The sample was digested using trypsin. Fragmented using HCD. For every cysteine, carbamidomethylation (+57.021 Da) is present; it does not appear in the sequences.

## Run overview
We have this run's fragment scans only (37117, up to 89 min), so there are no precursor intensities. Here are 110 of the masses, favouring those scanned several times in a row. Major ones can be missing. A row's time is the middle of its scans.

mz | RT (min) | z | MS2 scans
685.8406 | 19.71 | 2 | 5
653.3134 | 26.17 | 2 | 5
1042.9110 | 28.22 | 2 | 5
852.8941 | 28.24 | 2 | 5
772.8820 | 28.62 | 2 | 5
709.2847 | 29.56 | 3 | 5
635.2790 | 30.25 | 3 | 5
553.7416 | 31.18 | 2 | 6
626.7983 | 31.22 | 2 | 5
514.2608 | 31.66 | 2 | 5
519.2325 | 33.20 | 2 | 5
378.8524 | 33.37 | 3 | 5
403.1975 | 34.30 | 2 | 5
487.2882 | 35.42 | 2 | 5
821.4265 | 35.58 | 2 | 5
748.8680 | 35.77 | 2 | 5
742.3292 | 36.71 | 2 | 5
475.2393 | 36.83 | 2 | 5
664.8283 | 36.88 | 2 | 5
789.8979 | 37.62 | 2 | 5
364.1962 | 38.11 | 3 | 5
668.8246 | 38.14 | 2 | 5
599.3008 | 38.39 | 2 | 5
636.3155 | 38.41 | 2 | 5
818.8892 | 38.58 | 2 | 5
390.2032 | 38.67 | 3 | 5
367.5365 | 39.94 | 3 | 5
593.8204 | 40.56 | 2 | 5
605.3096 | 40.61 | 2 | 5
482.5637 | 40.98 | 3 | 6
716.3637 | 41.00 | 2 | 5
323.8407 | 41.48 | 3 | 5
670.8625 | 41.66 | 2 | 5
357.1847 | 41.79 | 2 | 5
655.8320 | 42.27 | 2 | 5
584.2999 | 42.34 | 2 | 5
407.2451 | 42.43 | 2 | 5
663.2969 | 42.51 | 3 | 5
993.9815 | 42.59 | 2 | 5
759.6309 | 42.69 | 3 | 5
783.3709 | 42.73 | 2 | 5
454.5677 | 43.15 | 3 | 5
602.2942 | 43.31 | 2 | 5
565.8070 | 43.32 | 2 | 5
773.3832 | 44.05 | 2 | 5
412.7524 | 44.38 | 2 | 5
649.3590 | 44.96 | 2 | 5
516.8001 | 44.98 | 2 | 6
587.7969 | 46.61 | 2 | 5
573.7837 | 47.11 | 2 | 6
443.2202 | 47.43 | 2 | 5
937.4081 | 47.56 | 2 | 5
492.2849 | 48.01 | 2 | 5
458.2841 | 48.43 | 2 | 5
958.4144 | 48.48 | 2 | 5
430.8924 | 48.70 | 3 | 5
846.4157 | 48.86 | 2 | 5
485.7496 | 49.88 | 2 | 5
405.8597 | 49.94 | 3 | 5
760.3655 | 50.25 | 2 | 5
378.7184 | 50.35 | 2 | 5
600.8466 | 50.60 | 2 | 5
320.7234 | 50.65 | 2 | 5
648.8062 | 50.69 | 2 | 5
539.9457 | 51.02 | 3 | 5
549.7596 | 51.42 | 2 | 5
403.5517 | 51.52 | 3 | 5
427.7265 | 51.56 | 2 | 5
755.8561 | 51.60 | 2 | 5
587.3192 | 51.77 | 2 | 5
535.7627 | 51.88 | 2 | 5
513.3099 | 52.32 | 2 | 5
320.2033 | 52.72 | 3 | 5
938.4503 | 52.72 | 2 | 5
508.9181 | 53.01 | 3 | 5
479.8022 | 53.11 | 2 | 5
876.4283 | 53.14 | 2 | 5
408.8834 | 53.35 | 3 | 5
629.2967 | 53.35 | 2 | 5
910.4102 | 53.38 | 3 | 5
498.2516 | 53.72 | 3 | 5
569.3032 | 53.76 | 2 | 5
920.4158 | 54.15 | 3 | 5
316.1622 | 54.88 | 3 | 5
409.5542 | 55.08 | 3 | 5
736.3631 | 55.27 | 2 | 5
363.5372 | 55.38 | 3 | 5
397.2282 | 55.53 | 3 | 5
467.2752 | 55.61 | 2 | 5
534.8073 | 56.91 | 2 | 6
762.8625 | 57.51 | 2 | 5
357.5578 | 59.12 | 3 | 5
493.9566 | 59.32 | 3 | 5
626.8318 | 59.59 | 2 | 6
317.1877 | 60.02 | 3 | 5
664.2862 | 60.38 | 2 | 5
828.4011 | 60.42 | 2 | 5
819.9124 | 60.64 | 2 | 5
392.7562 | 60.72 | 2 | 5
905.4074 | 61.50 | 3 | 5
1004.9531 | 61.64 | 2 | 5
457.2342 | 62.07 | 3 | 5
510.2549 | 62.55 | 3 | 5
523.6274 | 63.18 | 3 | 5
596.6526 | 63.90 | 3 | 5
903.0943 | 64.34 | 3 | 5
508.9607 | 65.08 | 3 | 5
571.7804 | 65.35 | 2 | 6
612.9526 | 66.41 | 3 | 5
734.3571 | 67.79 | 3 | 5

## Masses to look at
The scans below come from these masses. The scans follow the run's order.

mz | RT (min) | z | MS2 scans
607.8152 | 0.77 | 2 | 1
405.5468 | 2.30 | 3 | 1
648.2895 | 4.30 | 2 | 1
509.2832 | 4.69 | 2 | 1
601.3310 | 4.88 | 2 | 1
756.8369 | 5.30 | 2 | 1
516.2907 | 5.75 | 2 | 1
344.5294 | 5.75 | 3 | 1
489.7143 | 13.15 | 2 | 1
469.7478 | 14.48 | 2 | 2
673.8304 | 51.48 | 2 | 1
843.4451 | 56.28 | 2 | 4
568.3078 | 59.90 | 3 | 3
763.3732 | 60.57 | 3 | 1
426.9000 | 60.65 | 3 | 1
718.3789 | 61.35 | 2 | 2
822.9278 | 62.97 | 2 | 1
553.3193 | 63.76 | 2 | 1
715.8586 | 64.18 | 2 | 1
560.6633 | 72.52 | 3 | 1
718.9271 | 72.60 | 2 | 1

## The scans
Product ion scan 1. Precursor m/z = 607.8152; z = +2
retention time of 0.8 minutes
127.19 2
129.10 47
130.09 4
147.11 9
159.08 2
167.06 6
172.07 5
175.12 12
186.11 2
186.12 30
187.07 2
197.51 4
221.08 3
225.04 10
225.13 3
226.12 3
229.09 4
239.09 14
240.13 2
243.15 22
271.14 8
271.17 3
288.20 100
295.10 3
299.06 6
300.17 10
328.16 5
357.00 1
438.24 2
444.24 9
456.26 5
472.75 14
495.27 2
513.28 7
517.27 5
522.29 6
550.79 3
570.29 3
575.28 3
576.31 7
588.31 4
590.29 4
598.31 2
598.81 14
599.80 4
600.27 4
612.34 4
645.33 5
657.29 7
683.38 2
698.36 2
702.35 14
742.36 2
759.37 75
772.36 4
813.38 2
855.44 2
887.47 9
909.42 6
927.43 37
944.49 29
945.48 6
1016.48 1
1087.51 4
Explained peaks: 172.07 (b3+); 175.12 (y1+); 186.12 (int. GK); 243.15 (a4+); 271.14 (b4+); 271.17 (y2-NH3+); 288.20 (y2+); 300.17 (a5+); 328.16 (b5+); 438.24 (b6-H2O+); 444.24 (y10++); 456.26 (b6+); 472.75 (y11++); 495.27 (b7-H2O+); 513.28 (b7+); 517.27 (y5+); 522.29 (y12++); 550.79 (y13++); 570.29 (b8+); 588.31 (y6+); 598.81 (prec-H2O++); 645.33 (y7+); 698.36 (b10+); 702.35 (y8+); 742.36 (y9-NH3+); 759.37 (y9+); 887.47 (y10+); 909.42 (b13-H2O+); 927.43 (b13+); 944.49 (y11+)
Peptide call: GGGVGKGGGAGGDIR 99%

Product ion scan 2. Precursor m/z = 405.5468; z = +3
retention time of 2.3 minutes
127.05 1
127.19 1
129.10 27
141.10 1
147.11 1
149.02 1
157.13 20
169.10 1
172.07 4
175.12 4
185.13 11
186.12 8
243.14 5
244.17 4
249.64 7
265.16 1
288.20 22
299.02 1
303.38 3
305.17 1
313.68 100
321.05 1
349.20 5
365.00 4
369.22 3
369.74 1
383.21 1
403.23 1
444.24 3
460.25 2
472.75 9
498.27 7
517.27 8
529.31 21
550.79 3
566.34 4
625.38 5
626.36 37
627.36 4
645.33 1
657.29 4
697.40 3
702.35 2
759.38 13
The same neutral mass as scan 1, in a different charge state, but 2 min later. Recurring here: scan 1's y2+, y5+, y7+, y8+, y9+, y10++, y11++ and y13++.
Explained peaks: 172.07 (b3+); 175.12 (y1+); 288.20 (y2+); 403.23 (y3+); 444.24 (y10++); 460.25 (y4+); 472.75 (y11++); 517.27 (y5+); 550.79 (y13++); 645.33 (y7+); 702.35 (y8+); 759.38 (y9+)
Peptide call: GGGVGKGGGAGGDIR 99%

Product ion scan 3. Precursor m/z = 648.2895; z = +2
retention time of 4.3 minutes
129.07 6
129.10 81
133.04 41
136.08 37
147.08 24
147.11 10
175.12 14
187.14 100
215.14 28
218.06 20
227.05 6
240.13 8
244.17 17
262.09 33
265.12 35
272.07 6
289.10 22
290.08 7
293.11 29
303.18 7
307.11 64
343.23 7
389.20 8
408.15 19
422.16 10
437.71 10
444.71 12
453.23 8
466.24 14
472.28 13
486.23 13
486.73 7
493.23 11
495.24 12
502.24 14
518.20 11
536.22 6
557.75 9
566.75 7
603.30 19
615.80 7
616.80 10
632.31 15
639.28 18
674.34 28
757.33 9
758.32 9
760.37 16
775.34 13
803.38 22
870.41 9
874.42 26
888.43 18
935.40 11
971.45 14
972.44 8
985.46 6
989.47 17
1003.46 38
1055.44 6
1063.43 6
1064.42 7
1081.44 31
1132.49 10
Explained peaks: 136.08 (Imm-Y); 175.12 (y1+); 265.12 (a2+); 293.11 (b2+); 303.18 (y2+); 422.16 (b3+); 437.71 (y7++); 466.24 (y3+); 493.23 (y8-H2O++); 502.24 (y8++); 557.75 (y9-H2O++); 566.75 (y9++); 603.30 (y4+); 639.28 (prec-H2O++); 674.34 (y5+); 803.38 (y6+); 874.42 (y7+); 985.46 (y8-H2O+); 1003.46 (y8+)
Peptide call: YEEAEAHYQR 99%

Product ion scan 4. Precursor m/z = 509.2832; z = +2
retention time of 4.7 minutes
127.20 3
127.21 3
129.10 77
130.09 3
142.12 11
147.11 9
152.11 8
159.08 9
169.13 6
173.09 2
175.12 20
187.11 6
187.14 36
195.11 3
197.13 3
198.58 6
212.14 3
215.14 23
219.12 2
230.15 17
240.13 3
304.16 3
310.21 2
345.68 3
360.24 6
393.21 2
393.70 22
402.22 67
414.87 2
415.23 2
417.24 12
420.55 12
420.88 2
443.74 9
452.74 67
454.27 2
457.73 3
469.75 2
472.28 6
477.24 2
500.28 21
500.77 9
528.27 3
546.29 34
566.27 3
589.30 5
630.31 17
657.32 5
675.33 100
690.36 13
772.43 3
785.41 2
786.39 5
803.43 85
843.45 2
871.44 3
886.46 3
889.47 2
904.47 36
Explained peaks: -
Peptide call: no confident match

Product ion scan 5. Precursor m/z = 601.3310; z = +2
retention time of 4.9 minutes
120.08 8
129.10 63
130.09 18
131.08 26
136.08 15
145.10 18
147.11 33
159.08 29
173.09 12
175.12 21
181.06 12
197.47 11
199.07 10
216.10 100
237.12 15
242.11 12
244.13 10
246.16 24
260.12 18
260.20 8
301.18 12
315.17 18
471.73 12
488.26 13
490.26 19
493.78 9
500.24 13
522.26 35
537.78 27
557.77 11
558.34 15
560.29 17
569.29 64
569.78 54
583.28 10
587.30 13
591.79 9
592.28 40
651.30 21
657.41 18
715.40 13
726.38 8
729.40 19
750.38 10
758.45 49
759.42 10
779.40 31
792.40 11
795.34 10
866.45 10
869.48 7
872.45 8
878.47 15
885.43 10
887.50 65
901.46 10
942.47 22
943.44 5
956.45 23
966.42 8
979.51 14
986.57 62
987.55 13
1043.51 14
Explained peaks: 129.10 (y1-H2O+); 130.09 (y1-NH3+); 147.11 (y1+); 199.07 (b2-NH3+); 216.10 (b2+); 301.18 (y3+); 315.17 (b3+); 493.78 (y9++); 558.34 (y5+); 657.41 (y6+); 758.45 (y7+); 869.48 (y8-H2O+); 887.50 (y8+); 986.57 (y9+)
Peptide call: SQVETVTRPGK 99%

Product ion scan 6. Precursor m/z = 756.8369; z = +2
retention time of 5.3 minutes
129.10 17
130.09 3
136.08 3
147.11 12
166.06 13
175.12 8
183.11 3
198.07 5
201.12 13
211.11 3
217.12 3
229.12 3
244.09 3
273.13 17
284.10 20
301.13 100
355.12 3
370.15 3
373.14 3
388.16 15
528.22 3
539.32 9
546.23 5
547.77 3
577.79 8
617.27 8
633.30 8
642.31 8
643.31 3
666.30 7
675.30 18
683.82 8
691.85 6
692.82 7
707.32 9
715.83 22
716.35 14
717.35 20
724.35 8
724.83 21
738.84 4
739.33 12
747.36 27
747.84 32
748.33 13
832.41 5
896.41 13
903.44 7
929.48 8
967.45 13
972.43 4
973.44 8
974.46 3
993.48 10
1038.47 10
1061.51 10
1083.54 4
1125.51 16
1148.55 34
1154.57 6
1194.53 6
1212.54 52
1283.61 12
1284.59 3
Explained peaks: 129.10 (y1-H2O+); 130.09 (y1-NH3+); 136.08 (Imm-Y); 147.11 (y1+); 183.11 (int. SL-H2O); 201.12 (int. SL); 244.09 (int. AGD); 273.13 (a2+); 301.13 (b2+); 370.15 (b3-H2O+); 373.14 (int. AGDE); 388.16 (b3+); 528.22 (b5-H2O+); 546.23 (b5+); 617.27 (b6+); 643.31 (y13-CH4SO++); 666.30 (y13-H2O++); 675.30 (y13++); 707.32 (y6-NH3+); 724.35 (y6+); 724.83 (prec-CH4SO++); 832.41 (y8-CH4SO+); 896.41 (y8+); 903.44 (y9-CH4SO+); 967.45 (y9+); 1038.47 (y10+); 1061.51 (y11-CH4SO+); 1125.51 (y11+); 1148.55 (y12-CH4SO+); 1194.53 (y12-H2O+); 1212.54 (y12+)
Peptide call: YHSSAAGDEM[+15.9949]TSLK 99%

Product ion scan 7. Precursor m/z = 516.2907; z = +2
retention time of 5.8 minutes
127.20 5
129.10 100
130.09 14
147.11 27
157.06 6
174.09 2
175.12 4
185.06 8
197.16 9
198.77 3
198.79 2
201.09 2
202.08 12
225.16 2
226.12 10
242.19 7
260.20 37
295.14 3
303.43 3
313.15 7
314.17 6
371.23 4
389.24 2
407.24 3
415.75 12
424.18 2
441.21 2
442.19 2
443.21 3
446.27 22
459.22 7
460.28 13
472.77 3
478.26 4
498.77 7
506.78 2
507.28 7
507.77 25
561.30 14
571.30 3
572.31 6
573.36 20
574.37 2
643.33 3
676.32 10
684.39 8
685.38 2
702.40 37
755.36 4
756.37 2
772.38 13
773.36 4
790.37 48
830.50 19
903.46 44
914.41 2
Explained peaks: 129.10 (y1-H2O+); 130.09 (y1-NH3+); 147.11 (y1+); 174.09 (a2+); 185.06 (b2-NH3+); 201.09 (int. AE); 202.08 (b2+); 242.19 (y2-H2O+); 260.20 (y2+); 313.15 (b3-NH3+); 314.17 (int. EIA); 371.23 (y3-H2O+); 389.24 (y3+); 407.24 (y7-NH3++); 415.75 (y7++); 441.21 (b4-H2O+); 442.19 (b4-NH3+); 443.21 (int. EIAE); 459.22 (b4+); 460.28 (y4+); 472.77 (y8++); 572.31 (b5+); 573.36 (y5+); 684.39 (y6-H2O+); 685.38 (y6-NH3+); 702.40 (y6+); 755.36 (b7-NH3+); 772.38 (b7+); 830.50 (y7+)
Peptide call: SNKEIAEIK 99%

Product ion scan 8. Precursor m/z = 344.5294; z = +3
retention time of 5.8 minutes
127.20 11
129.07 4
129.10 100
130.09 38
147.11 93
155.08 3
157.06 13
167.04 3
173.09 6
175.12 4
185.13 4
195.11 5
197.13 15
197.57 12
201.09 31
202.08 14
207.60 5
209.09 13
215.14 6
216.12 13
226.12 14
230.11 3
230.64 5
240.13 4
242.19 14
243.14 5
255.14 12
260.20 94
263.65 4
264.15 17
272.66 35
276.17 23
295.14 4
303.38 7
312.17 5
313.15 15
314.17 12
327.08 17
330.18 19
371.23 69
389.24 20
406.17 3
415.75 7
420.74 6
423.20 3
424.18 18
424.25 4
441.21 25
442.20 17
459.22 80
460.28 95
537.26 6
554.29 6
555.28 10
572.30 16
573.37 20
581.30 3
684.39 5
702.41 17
The same neutral mass as scan 7, at another charge and at about the same time. The peaks in common include scan 7's b5+, y1+, y2+, y3+, y4+, y5+, y6+ and y7++.
Explained peaks: 129.10 (y1-H2O+); 130.09 (y1-NH3+); 147.11 (y1+); 173.09 (int. AE-CO); 185.13 (int. IA); 201.09 (int. AE); 202.08 (b2+); 230.11 (b4++); 230.64 (y4++); 242.19 (y2-H2O+); 243.14 (int. NK); 260.20 (y2+); 312.17 (b3-H2O+); 313.15 (b3-NH3+); 314.17 (int. EIA); 330.18 (b3+); 371.23 (y3-H2O+); 389.24 (y3+); 415.75 (y7++); 441.21 (b4-H2O+); 442.20 (b4-NH3+); 459.22 (b4+); 460.28 (y4+); 554.29 (b5-H2O+); 555.28 (b5-NH3+); 572.30 (b5+); 573.37 (y5+); 684.39 (y6-H2O+); 702.41 (y6+)
Peptide call: SNKEIAEIK 99%

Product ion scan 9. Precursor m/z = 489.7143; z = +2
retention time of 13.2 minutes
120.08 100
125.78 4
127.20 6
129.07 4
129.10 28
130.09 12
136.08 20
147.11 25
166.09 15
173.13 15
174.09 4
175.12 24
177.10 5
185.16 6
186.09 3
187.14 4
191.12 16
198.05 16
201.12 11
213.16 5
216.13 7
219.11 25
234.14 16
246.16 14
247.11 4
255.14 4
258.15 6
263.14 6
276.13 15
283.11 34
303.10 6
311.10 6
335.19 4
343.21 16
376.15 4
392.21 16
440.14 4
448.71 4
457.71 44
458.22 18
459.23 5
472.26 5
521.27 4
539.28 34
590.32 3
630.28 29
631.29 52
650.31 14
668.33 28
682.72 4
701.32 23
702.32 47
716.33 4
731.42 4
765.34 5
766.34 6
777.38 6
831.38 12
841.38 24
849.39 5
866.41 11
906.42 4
Explained peaks: 120.08 (Imm-F); 129.10 (y1-H2O+); 130.09 (y1-NH3+); 136.08 (Imm-Y); 147.11 (y1+); 216.13 (y2-H2O+); 234.14 (y2+); 283.11 (a2+); 311.10 (b2+); 335.19 (y3+); 376.15 (b3-CH4SO+); 392.21 (y4+); 440.14 (b3+); 457.71 (prec-CH4SO++); 521.27 (y5-H2O+); 539.28 (y5+); 650.31 (y6-H2O+); 668.33 (y6+); 831.38 (y7+)
Peptide call: M[+15.9949]YEFGTSK 99%

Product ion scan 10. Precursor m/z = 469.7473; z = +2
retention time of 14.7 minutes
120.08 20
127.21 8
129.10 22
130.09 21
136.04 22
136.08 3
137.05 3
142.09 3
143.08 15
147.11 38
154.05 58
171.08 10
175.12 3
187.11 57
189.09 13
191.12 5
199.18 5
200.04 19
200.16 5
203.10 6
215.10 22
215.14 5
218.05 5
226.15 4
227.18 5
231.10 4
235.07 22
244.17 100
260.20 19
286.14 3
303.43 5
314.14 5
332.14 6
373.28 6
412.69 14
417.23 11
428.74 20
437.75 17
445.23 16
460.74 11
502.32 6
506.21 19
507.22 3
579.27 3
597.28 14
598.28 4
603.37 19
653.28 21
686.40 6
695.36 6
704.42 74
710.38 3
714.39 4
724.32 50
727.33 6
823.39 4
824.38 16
Explained peaks: 129.10 (y1-H2O+); 130.09 (y1-NH3+); 147.11 (y1+); 171.08 (b2-CH4SO+); 235.07 (b2+); 260.20 (y2+); 314.14 (int. TTE-H2O); 332.14 (int. TTE); 373.28 (y3+); 417.23 (y7-H2O++); 437.75 (prec-CH4SO++); 445.23 (int. TTEL); 460.74 (prec-H2O++); 502.32 (y4+); 603.37 (y5+); 686.40 (y6-H2O+); 704.42 (y6+)
Peptide call: SM[+15.9949]TTELLK 99%

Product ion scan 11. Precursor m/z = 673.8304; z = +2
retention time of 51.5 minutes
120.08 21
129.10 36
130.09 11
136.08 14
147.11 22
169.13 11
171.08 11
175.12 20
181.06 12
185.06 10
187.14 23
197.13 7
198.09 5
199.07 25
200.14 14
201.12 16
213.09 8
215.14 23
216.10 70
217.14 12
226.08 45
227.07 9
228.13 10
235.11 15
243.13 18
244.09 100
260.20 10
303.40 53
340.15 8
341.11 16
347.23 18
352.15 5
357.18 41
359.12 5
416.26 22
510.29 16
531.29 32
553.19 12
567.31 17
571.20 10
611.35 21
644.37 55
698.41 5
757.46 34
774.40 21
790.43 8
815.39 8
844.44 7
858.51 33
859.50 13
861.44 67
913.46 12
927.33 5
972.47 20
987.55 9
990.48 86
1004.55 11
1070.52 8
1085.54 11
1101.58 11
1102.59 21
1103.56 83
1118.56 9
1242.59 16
Explained peaks: 129.10 (y1-H2O+); 130.09 (y1-NH3+); 136.08 (Imm-Y); 147.11 (y1+); 201.12 (int. SL); 215.14 (int. EL-CO); 216.10 (a2+); 226.08 (b2-H2O+); 227.07 (b2-NH3+); 243.13 (int. EL); 244.09 (b2+); 260.20 (y2+); 340.15 (b3-NH3+); 347.23 (y3+); 352.15 (int. SYT); 357.18 (b3+); 510.29 (y4+); 611.35 (y5+); 774.40 (y6+); 861.44 (y7+); 972.47 (y8-H2O+); 990.48 (y8+); 1103.56 (y9+)
Peptide call: NELESYTYSLK 99%

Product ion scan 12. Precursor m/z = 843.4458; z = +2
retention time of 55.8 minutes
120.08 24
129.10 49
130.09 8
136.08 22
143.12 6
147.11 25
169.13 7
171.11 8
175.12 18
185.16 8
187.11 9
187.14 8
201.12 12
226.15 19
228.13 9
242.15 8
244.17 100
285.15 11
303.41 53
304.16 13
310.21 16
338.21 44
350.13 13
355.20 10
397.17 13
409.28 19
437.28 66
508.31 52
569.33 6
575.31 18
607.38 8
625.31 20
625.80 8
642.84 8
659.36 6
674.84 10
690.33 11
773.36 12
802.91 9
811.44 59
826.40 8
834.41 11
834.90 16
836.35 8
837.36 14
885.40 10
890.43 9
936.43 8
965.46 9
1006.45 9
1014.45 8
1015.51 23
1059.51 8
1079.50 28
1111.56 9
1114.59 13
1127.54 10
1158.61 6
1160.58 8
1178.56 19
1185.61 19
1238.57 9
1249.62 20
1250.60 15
Explained peaks: 129.10 (y1-H2O+); 130.09 (y1-NH3+); 143.12 (int. VA-CO); 147.11 (y1+); 171.11 (int. VA); 226.15 (y2-H2O+); 244.17 (y2+); 285.15 (int. AVN); 310.21 (a3+); 338.21 (b3+); 355.20 (y3-H2O+); 409.28 (a4+); 437.28 (b4+); 508.31 (b5+); 575.31 (y5+); 607.38 (b6+); 625.31 (y11++); 674.84 (y12++); 690.33 (y6+); 773.36 (y7-CH4SO+); 811.44 (prec-CH4SO++); 837.36 (y7+); 965.46 (y8+); 1015.51 (y9-CH4SO+); 1079.50 (y9+); 1111.56 (b10+); 1160.58 (y10-H2O+); 1178.56 (y10+); 1185.61 (y11-CH4SO+); 1249.62 (y11+)
Peptide call: [-17.0265]-QLIVAVNKM[+15.9949]DTTEPK 99%

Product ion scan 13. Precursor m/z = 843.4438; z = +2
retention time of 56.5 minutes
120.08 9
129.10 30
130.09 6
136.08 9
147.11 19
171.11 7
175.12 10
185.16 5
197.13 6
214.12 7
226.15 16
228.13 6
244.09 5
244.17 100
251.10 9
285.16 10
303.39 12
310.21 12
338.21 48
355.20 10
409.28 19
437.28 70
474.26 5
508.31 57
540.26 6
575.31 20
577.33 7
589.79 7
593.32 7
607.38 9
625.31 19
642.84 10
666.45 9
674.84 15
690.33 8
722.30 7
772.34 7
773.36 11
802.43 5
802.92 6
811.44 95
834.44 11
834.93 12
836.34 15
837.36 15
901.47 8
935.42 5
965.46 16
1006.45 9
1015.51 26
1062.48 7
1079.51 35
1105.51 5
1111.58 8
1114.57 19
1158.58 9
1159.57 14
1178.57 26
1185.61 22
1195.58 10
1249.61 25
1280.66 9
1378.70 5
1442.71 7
Same precursor as scan 12. The peaks in common include that scan's y6+, y7+, y8+, y9+, y10+, y11+, y11++ and y12++.
Explained peaks: 129.10 (y1-H2O+); 130.09 (y1-NH3+); 147.11 (y1+); 171.11 (int. VA); 197.13 (a2+); 214.12 (int. VN); 226.15 (y2-H2O+); 244.17 (y2+); 285.16 (int. AVN); 310.21 (a3+); 338.21 (b3+); 355.20 (y3-H2O+); 409.28 (a4+); 437.28 (b4+); 474.26 (y4+); 508.31 (b5+); 540.26 (y9++); 575.31 (y5+); 589.79 (y10++); 607.38 (b6+); 625.31 (y11++); 642.84 (y12-CH4SO++); 674.84 (y12++); 690.33 (y6+); 811.44 (prec-CH4SO++); 834.44 (prec-H2O++); 834.93 (prec-NH3++); 837.36 (y7+); 901.47 (y8-CH4SO+); 965.46 (y8+); 1015.51 (y9-CH4SO+); 1062.48 (y9-NH3+); 1079.51 (y9+); 1111.58 (b10+); 1114.57 (y10-CH4SO+); 1178.57 (y10+); 1185.61 (y11-CH4SO+); 1249.61 (y11+); 1442.71 (b13+)
Peptide call: [-17.0265]-QLIVAVNKM[+15.9949]DTTEPK 99%

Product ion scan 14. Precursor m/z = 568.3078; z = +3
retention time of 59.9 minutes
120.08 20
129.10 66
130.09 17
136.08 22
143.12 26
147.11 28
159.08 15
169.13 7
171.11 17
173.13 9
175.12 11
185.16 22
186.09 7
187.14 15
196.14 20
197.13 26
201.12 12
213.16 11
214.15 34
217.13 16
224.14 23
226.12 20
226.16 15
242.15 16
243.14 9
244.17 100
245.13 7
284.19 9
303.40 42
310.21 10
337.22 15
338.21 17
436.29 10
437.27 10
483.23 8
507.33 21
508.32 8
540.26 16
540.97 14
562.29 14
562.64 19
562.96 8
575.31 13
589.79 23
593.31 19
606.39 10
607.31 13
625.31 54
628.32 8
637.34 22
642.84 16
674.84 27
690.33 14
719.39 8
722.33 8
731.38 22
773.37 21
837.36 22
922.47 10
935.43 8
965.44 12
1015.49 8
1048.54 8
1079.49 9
Compared with scan 12, this peptide measures about 17.02 Da heavier. Shared peaks include that scan's y1+, y2+, y5+, y6+, y7+, y11++ and y12++.
Explained peaks: 129.10 (y1-H2O+); 130.09 (y1-NH3+); 143.12 (int. VA-CO); 147.11 (y1+); 171.11 (int. VA); 185.16 (int. IV-CO); 213.16 (int. IV); 214.15 (a2+); 224.14 (b2-H2O+); 226.16 (y2-H2O+); 242.15 (b2+); 243.14 (int. NK); 244.17 (y2+); 284.19 (int. IVA); 337.22 (b3-H2O+); 338.21 (b3-NH3+); 436.29 (b4-H2O+); 437.27 (b4-NH3+); 483.23 (y8++); 507.33 (b5-H2O+); 540.26 (y9++); 562.64 (prec-NH3+++); 575.31 (y5+); 589.79 (y10++); 593.31 (y11-CH4SO++); 606.39 (b6-H2O+); 625.31 (y11++); 642.84 (y12-CH4SO++); 674.84 (y12++); 690.33 (y6+); 731.38 (y13++); 773.37 (y7-CH4SO+); 837.36 (y7+)
Peptide call: QLIVAVNKM[+15.9949]DTTEPK 99%

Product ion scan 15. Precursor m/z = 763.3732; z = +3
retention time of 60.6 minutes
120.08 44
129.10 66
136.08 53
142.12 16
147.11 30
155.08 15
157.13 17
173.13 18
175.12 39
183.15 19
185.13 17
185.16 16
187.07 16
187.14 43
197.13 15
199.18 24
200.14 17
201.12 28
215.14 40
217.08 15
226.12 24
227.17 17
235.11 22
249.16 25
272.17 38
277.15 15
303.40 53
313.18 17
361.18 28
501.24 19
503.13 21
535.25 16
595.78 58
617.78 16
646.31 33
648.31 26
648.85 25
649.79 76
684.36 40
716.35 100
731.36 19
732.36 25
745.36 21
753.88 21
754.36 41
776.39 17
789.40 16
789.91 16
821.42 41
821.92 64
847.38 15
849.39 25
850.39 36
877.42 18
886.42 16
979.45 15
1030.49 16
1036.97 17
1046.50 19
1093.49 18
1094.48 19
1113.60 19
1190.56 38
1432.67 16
Explained peaks: 175.12 (y1+); 187.14 (a2+); 197.13 (b2-H2O+); 215.14 (b2+); 361.18 (y3+); 716.35 (y13++); 732.36 (y7+); 821.42 (y15++); 821.92 (y15++ 13C); 877.42 (y16-NH3++); 1093.49 (y10+)
Peptide call: ITDGEEPLPQIM[+15.9949]VDGKADGER isolated at M+2 90%

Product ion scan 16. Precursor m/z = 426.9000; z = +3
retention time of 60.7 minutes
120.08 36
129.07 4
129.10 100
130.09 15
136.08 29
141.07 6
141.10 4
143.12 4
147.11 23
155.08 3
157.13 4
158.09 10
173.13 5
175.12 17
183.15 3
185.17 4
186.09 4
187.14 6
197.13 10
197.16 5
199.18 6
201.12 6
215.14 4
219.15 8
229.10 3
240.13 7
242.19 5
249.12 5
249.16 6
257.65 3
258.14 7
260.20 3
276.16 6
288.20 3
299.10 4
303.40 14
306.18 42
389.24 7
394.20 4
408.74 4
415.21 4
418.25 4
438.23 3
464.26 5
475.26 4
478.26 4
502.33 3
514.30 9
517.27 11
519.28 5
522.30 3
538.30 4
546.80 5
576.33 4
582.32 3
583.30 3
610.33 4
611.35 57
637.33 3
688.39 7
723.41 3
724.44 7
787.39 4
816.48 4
Explained peaks: 120.08 (Imm-F); 129.10 (y1-H2O+); 130.09 (y1-NH3+); 147.11 (y1+); 158.09 (a2+); 186.09 (b2+); 258.14 (y2-H2O+); 276.16 (y2+); 389.24 (y3+); 408.74 (y7++); 464.26 (y8-H2O++); 502.33 (y4+); 538.30 (y9-NH3++); 546.80 (y9++); 582.32 (y10++); 688.39 (y6+); 816.48 (y7+)
Peptide call: NAFEKGEILEK isolated at M+1 99%

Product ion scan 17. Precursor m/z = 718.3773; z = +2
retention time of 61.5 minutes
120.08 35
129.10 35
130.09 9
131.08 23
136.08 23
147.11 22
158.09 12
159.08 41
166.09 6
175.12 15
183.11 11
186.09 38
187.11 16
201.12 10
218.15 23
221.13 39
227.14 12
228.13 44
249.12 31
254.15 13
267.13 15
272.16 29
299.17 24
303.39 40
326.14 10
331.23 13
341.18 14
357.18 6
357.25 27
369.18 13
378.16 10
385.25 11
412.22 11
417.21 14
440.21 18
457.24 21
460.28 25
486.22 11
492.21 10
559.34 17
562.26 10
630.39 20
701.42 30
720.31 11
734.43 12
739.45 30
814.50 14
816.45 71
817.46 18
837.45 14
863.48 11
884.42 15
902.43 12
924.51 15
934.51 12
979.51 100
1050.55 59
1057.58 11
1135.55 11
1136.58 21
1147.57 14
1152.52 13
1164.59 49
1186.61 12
Explained peaks: 129.10 (y1-H2O+); 130.09 (y1-NH3+); 131.08 (a2+); 136.08 (Imm-Y); 147.11 (y1+); 158.09 (int. NA-CO); 159.08 (b2+); 186.09 (int. NA); 201.12 (y2-NH3+); 218.15 (y2+); 228.13 (int. LN); 254.15 (b3-H2O+); 272.16 (b3+); 299.17 (int. ALN); 331.23 (y3+); 357.18 (int. DAAV); 369.18 (b4-NH3+); 440.21 (b5-NH3+); 457.24 (b5+); 460.28 (y4+); 559.34 (y5+); 630.39 (y6+); 701.42 (y7+); 816.45 (y8+); 979.51 (y9+); 1050.55 (y10+); 1147.57 (y11-NH3+); 1164.59 (y11+)
Peptide call: SALNAYDAAVEIAK 99%

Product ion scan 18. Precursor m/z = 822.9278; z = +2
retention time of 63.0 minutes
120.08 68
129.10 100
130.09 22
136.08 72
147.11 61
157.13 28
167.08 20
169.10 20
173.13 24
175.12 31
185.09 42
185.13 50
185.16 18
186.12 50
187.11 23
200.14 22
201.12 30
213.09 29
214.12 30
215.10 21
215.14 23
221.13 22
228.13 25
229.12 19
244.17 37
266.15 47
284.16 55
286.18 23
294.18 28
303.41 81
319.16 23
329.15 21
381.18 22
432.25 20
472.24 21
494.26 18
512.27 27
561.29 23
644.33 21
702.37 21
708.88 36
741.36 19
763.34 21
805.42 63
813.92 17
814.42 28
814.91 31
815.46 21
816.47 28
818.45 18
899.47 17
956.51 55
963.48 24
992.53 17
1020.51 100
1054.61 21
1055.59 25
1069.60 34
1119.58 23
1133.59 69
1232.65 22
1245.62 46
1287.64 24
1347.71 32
Explained peaks: 129.10 (y1-H2O+); 130.09 (y1-NH3+); 147.11 (y1+); 201.12 (a2+); 228.13 (int. IGG); 229.12 (b2+); 266.15 (int. PSV-H2O); 284.16 (int. PSV); 319.16 (y3+); 432.25 (y4+); 494.26 (b5-H2O+); 512.27 (b5+); 561.29 (y5+); 708.88 (y14++); 813.92 (prec-H2O++); 814.42 (prec-NH3++); 956.51 (y10-CH4SO+); 963.48 (y9+); 1020.51 (y10+); 1133.59 (y11+); 1232.65 (y12+)
Peptide call: IDPSVIGGM[+15.9949]VVEIGDK 99%

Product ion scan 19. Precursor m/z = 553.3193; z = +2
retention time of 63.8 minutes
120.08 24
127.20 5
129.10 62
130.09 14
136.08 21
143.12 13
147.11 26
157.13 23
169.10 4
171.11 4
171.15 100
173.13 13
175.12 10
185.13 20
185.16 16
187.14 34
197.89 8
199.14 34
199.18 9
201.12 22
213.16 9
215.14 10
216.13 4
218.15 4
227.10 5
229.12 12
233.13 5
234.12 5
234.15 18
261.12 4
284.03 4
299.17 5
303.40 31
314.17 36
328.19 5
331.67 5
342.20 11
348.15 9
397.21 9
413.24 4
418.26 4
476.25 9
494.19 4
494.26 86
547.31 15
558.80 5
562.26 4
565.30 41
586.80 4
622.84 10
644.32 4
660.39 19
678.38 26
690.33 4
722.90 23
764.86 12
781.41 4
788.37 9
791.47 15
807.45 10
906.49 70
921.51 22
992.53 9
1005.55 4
Explained peaks: 120.08 (Imm-F); 129.10 (y1-H2O+); 130.09 (y1-NH3+); 147.11 (y1+); 157.13 (a2+); 185.13 (b2+); 201.12 (y2-NH3+); 218.15 (y2+); 299.17 (b3+); 418.26 (y4+); 547.31 (y5+); 660.39 (y6+); 807.45 (y7+); 921.51 (y8+); 992.53 (y9+)
Peptide call: LANFIETVAK 99%

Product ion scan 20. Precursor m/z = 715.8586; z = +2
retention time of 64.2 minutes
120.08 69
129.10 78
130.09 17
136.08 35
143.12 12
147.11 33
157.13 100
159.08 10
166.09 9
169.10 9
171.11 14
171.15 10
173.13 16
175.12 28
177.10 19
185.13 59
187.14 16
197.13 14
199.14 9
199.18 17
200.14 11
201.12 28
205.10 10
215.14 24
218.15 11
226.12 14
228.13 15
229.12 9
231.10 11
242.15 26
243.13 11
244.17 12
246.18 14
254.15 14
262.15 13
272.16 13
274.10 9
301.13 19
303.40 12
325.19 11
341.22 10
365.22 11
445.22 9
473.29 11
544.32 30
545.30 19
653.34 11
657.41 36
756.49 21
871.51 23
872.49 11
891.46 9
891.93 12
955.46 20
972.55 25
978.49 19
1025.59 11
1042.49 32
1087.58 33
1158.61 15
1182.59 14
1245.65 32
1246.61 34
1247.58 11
Explained peaks: 120.08 (Imm-F); 129.10 (y1-H2O+); 130.09 (y1-NH3+); 147.11 (y1+); 157.13 (a2+); 185.13 (b2+); 200.14 (y2-H2O+); 201.12 (y2-NH3+); 218.15 (y2+); 242.15 (b3+); 365.22 (y3+); 891.46 (y8-CH4SO+); 955.46 (y8+); 978.49 (y9-CH4SO+); 1042.49 (y9+); 1182.59 (y11-CH4SO+)
Peptide call: ALGFSSDM[+15.9949]LQFAK 90%
Probable co-eluting peptide: ALSADTDVIANALR [z=2] - 175.12 (y1+); 272.16 (b3+); 544.32 (y5+); 657.41 (y6+); 972.55 (y9+); 1087.58 (y10+); 1158.61 (y11+); 1245.65 (y12+)

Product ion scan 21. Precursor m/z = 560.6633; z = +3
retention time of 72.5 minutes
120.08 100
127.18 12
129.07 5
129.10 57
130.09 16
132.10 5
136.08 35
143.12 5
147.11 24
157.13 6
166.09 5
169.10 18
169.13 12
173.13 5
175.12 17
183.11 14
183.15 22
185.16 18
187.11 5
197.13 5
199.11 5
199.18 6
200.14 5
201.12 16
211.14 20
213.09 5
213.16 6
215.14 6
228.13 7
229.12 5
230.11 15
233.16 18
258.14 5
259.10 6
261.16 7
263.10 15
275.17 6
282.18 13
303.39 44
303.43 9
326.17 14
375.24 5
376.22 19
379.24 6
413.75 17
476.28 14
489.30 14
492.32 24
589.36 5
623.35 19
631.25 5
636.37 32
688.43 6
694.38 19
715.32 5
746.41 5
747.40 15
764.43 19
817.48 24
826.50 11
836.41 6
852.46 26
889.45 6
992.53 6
Explained peaks: 120.08 (Imm-F); 129.10 (y1-H2O+); 130.09 (y1-NH3+); 147.11 (y1+); 169.10 (b2+); 258.14 (y2-NH3+); 275.17 (y2+); 282.18 (b3+); 326.17 (int. PVE); 376.22 (y3+); 379.24 (b4+); 489.30 (y4+); 492.32 (b5+); 589.36 (b6+); 636.37 (y5+); 688.43 (b7+); 746.41 (y6-H2O+); 747.40 (y6-NH3+); 764.43 (y6+); 817.48 (b8+); 992.53 (y8+)
Peptide call: APIPIPVEVQFITQK 99%

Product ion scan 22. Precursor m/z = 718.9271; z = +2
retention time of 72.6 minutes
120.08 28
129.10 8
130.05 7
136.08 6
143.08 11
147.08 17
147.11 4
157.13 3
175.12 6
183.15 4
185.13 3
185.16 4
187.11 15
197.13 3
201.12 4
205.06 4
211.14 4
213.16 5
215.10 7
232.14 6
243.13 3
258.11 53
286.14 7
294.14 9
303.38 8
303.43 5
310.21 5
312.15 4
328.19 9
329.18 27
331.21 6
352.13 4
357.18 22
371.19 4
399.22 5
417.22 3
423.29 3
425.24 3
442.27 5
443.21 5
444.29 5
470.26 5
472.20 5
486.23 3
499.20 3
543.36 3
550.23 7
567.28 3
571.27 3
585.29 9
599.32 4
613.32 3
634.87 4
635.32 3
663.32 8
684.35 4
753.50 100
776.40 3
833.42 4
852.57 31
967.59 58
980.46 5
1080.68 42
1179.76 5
Explained peaks: 143.08 (b2+); 175.12 (y1+); 183.15 (int. PI-CO); 185.16 (int. VL-CO); 187.11 (int. DV-CO); 197.13 (int. VP); 211.14 (int. PI); 213.16 (int. VL); 215.10 (int. DV); 232.14 (y2+); 258.11 (b3+); 286.14 (int. ADV); 310.21 (int. VPI); 312.15 (int. DVP); 328.19 (int. DVL); 329.18 (a4+); 331.21 (y3+); 357.18 (b4+); 423.29 (int. PIVI); 425.24 (int. LDVP); 442.27 (a5+); 443.21 (int. DVLD); 444.29 (y4+); 470.26 (b5+); 543.36 (y5+); 567.28 (b6-H2O+); 585.29 (b6+); 684.35 (b7+); 753.50 (y7+); 852.57 (y8+); 967.59 (y9+); 1080.68 (y10+)
Peptide call: AADVLDVPIVIVGR 99%

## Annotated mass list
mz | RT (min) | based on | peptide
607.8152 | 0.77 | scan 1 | GGGVGKGGGAGGDIR
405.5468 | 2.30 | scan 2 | GGGVGKGGGAGGDIR
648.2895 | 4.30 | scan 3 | YEEAEAHYQR
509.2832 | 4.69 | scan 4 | unassigned
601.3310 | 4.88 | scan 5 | SQVETVTRPGK
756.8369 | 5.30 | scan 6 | YHSSAAGDEM[+15.9949]TSLK
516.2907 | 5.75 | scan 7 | SNKEIAEIK
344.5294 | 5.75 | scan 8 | SNKEIAEIK
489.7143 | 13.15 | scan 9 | M[+15.9949]YEFGTSK
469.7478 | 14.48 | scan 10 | SM[+15.9949]TTELLK
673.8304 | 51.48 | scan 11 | NELESYTYSLK
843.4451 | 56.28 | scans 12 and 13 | [-17.0265]-QLIVAVNKM[+15.9949]DTTEPK
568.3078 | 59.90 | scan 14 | QLIVAVNKM[+15.9949]DTTEPK
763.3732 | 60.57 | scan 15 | ITDGEEPLPQIM[+15.9949]VDGKADGER isolated at M+2
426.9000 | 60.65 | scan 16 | NAFEKGEILEK isolated at M+1
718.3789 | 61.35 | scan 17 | SALNAYDAAVEIAK
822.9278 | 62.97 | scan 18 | IDPSVIGGM[+15.9949]VVEIGDK
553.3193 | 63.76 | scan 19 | LANFIETVAK
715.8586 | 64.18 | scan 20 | ALGFSSDM[+15.9949]LQFAK
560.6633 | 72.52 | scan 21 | APIPIPVEVQFITQK
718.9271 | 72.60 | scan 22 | AADVLDVPIVIVGR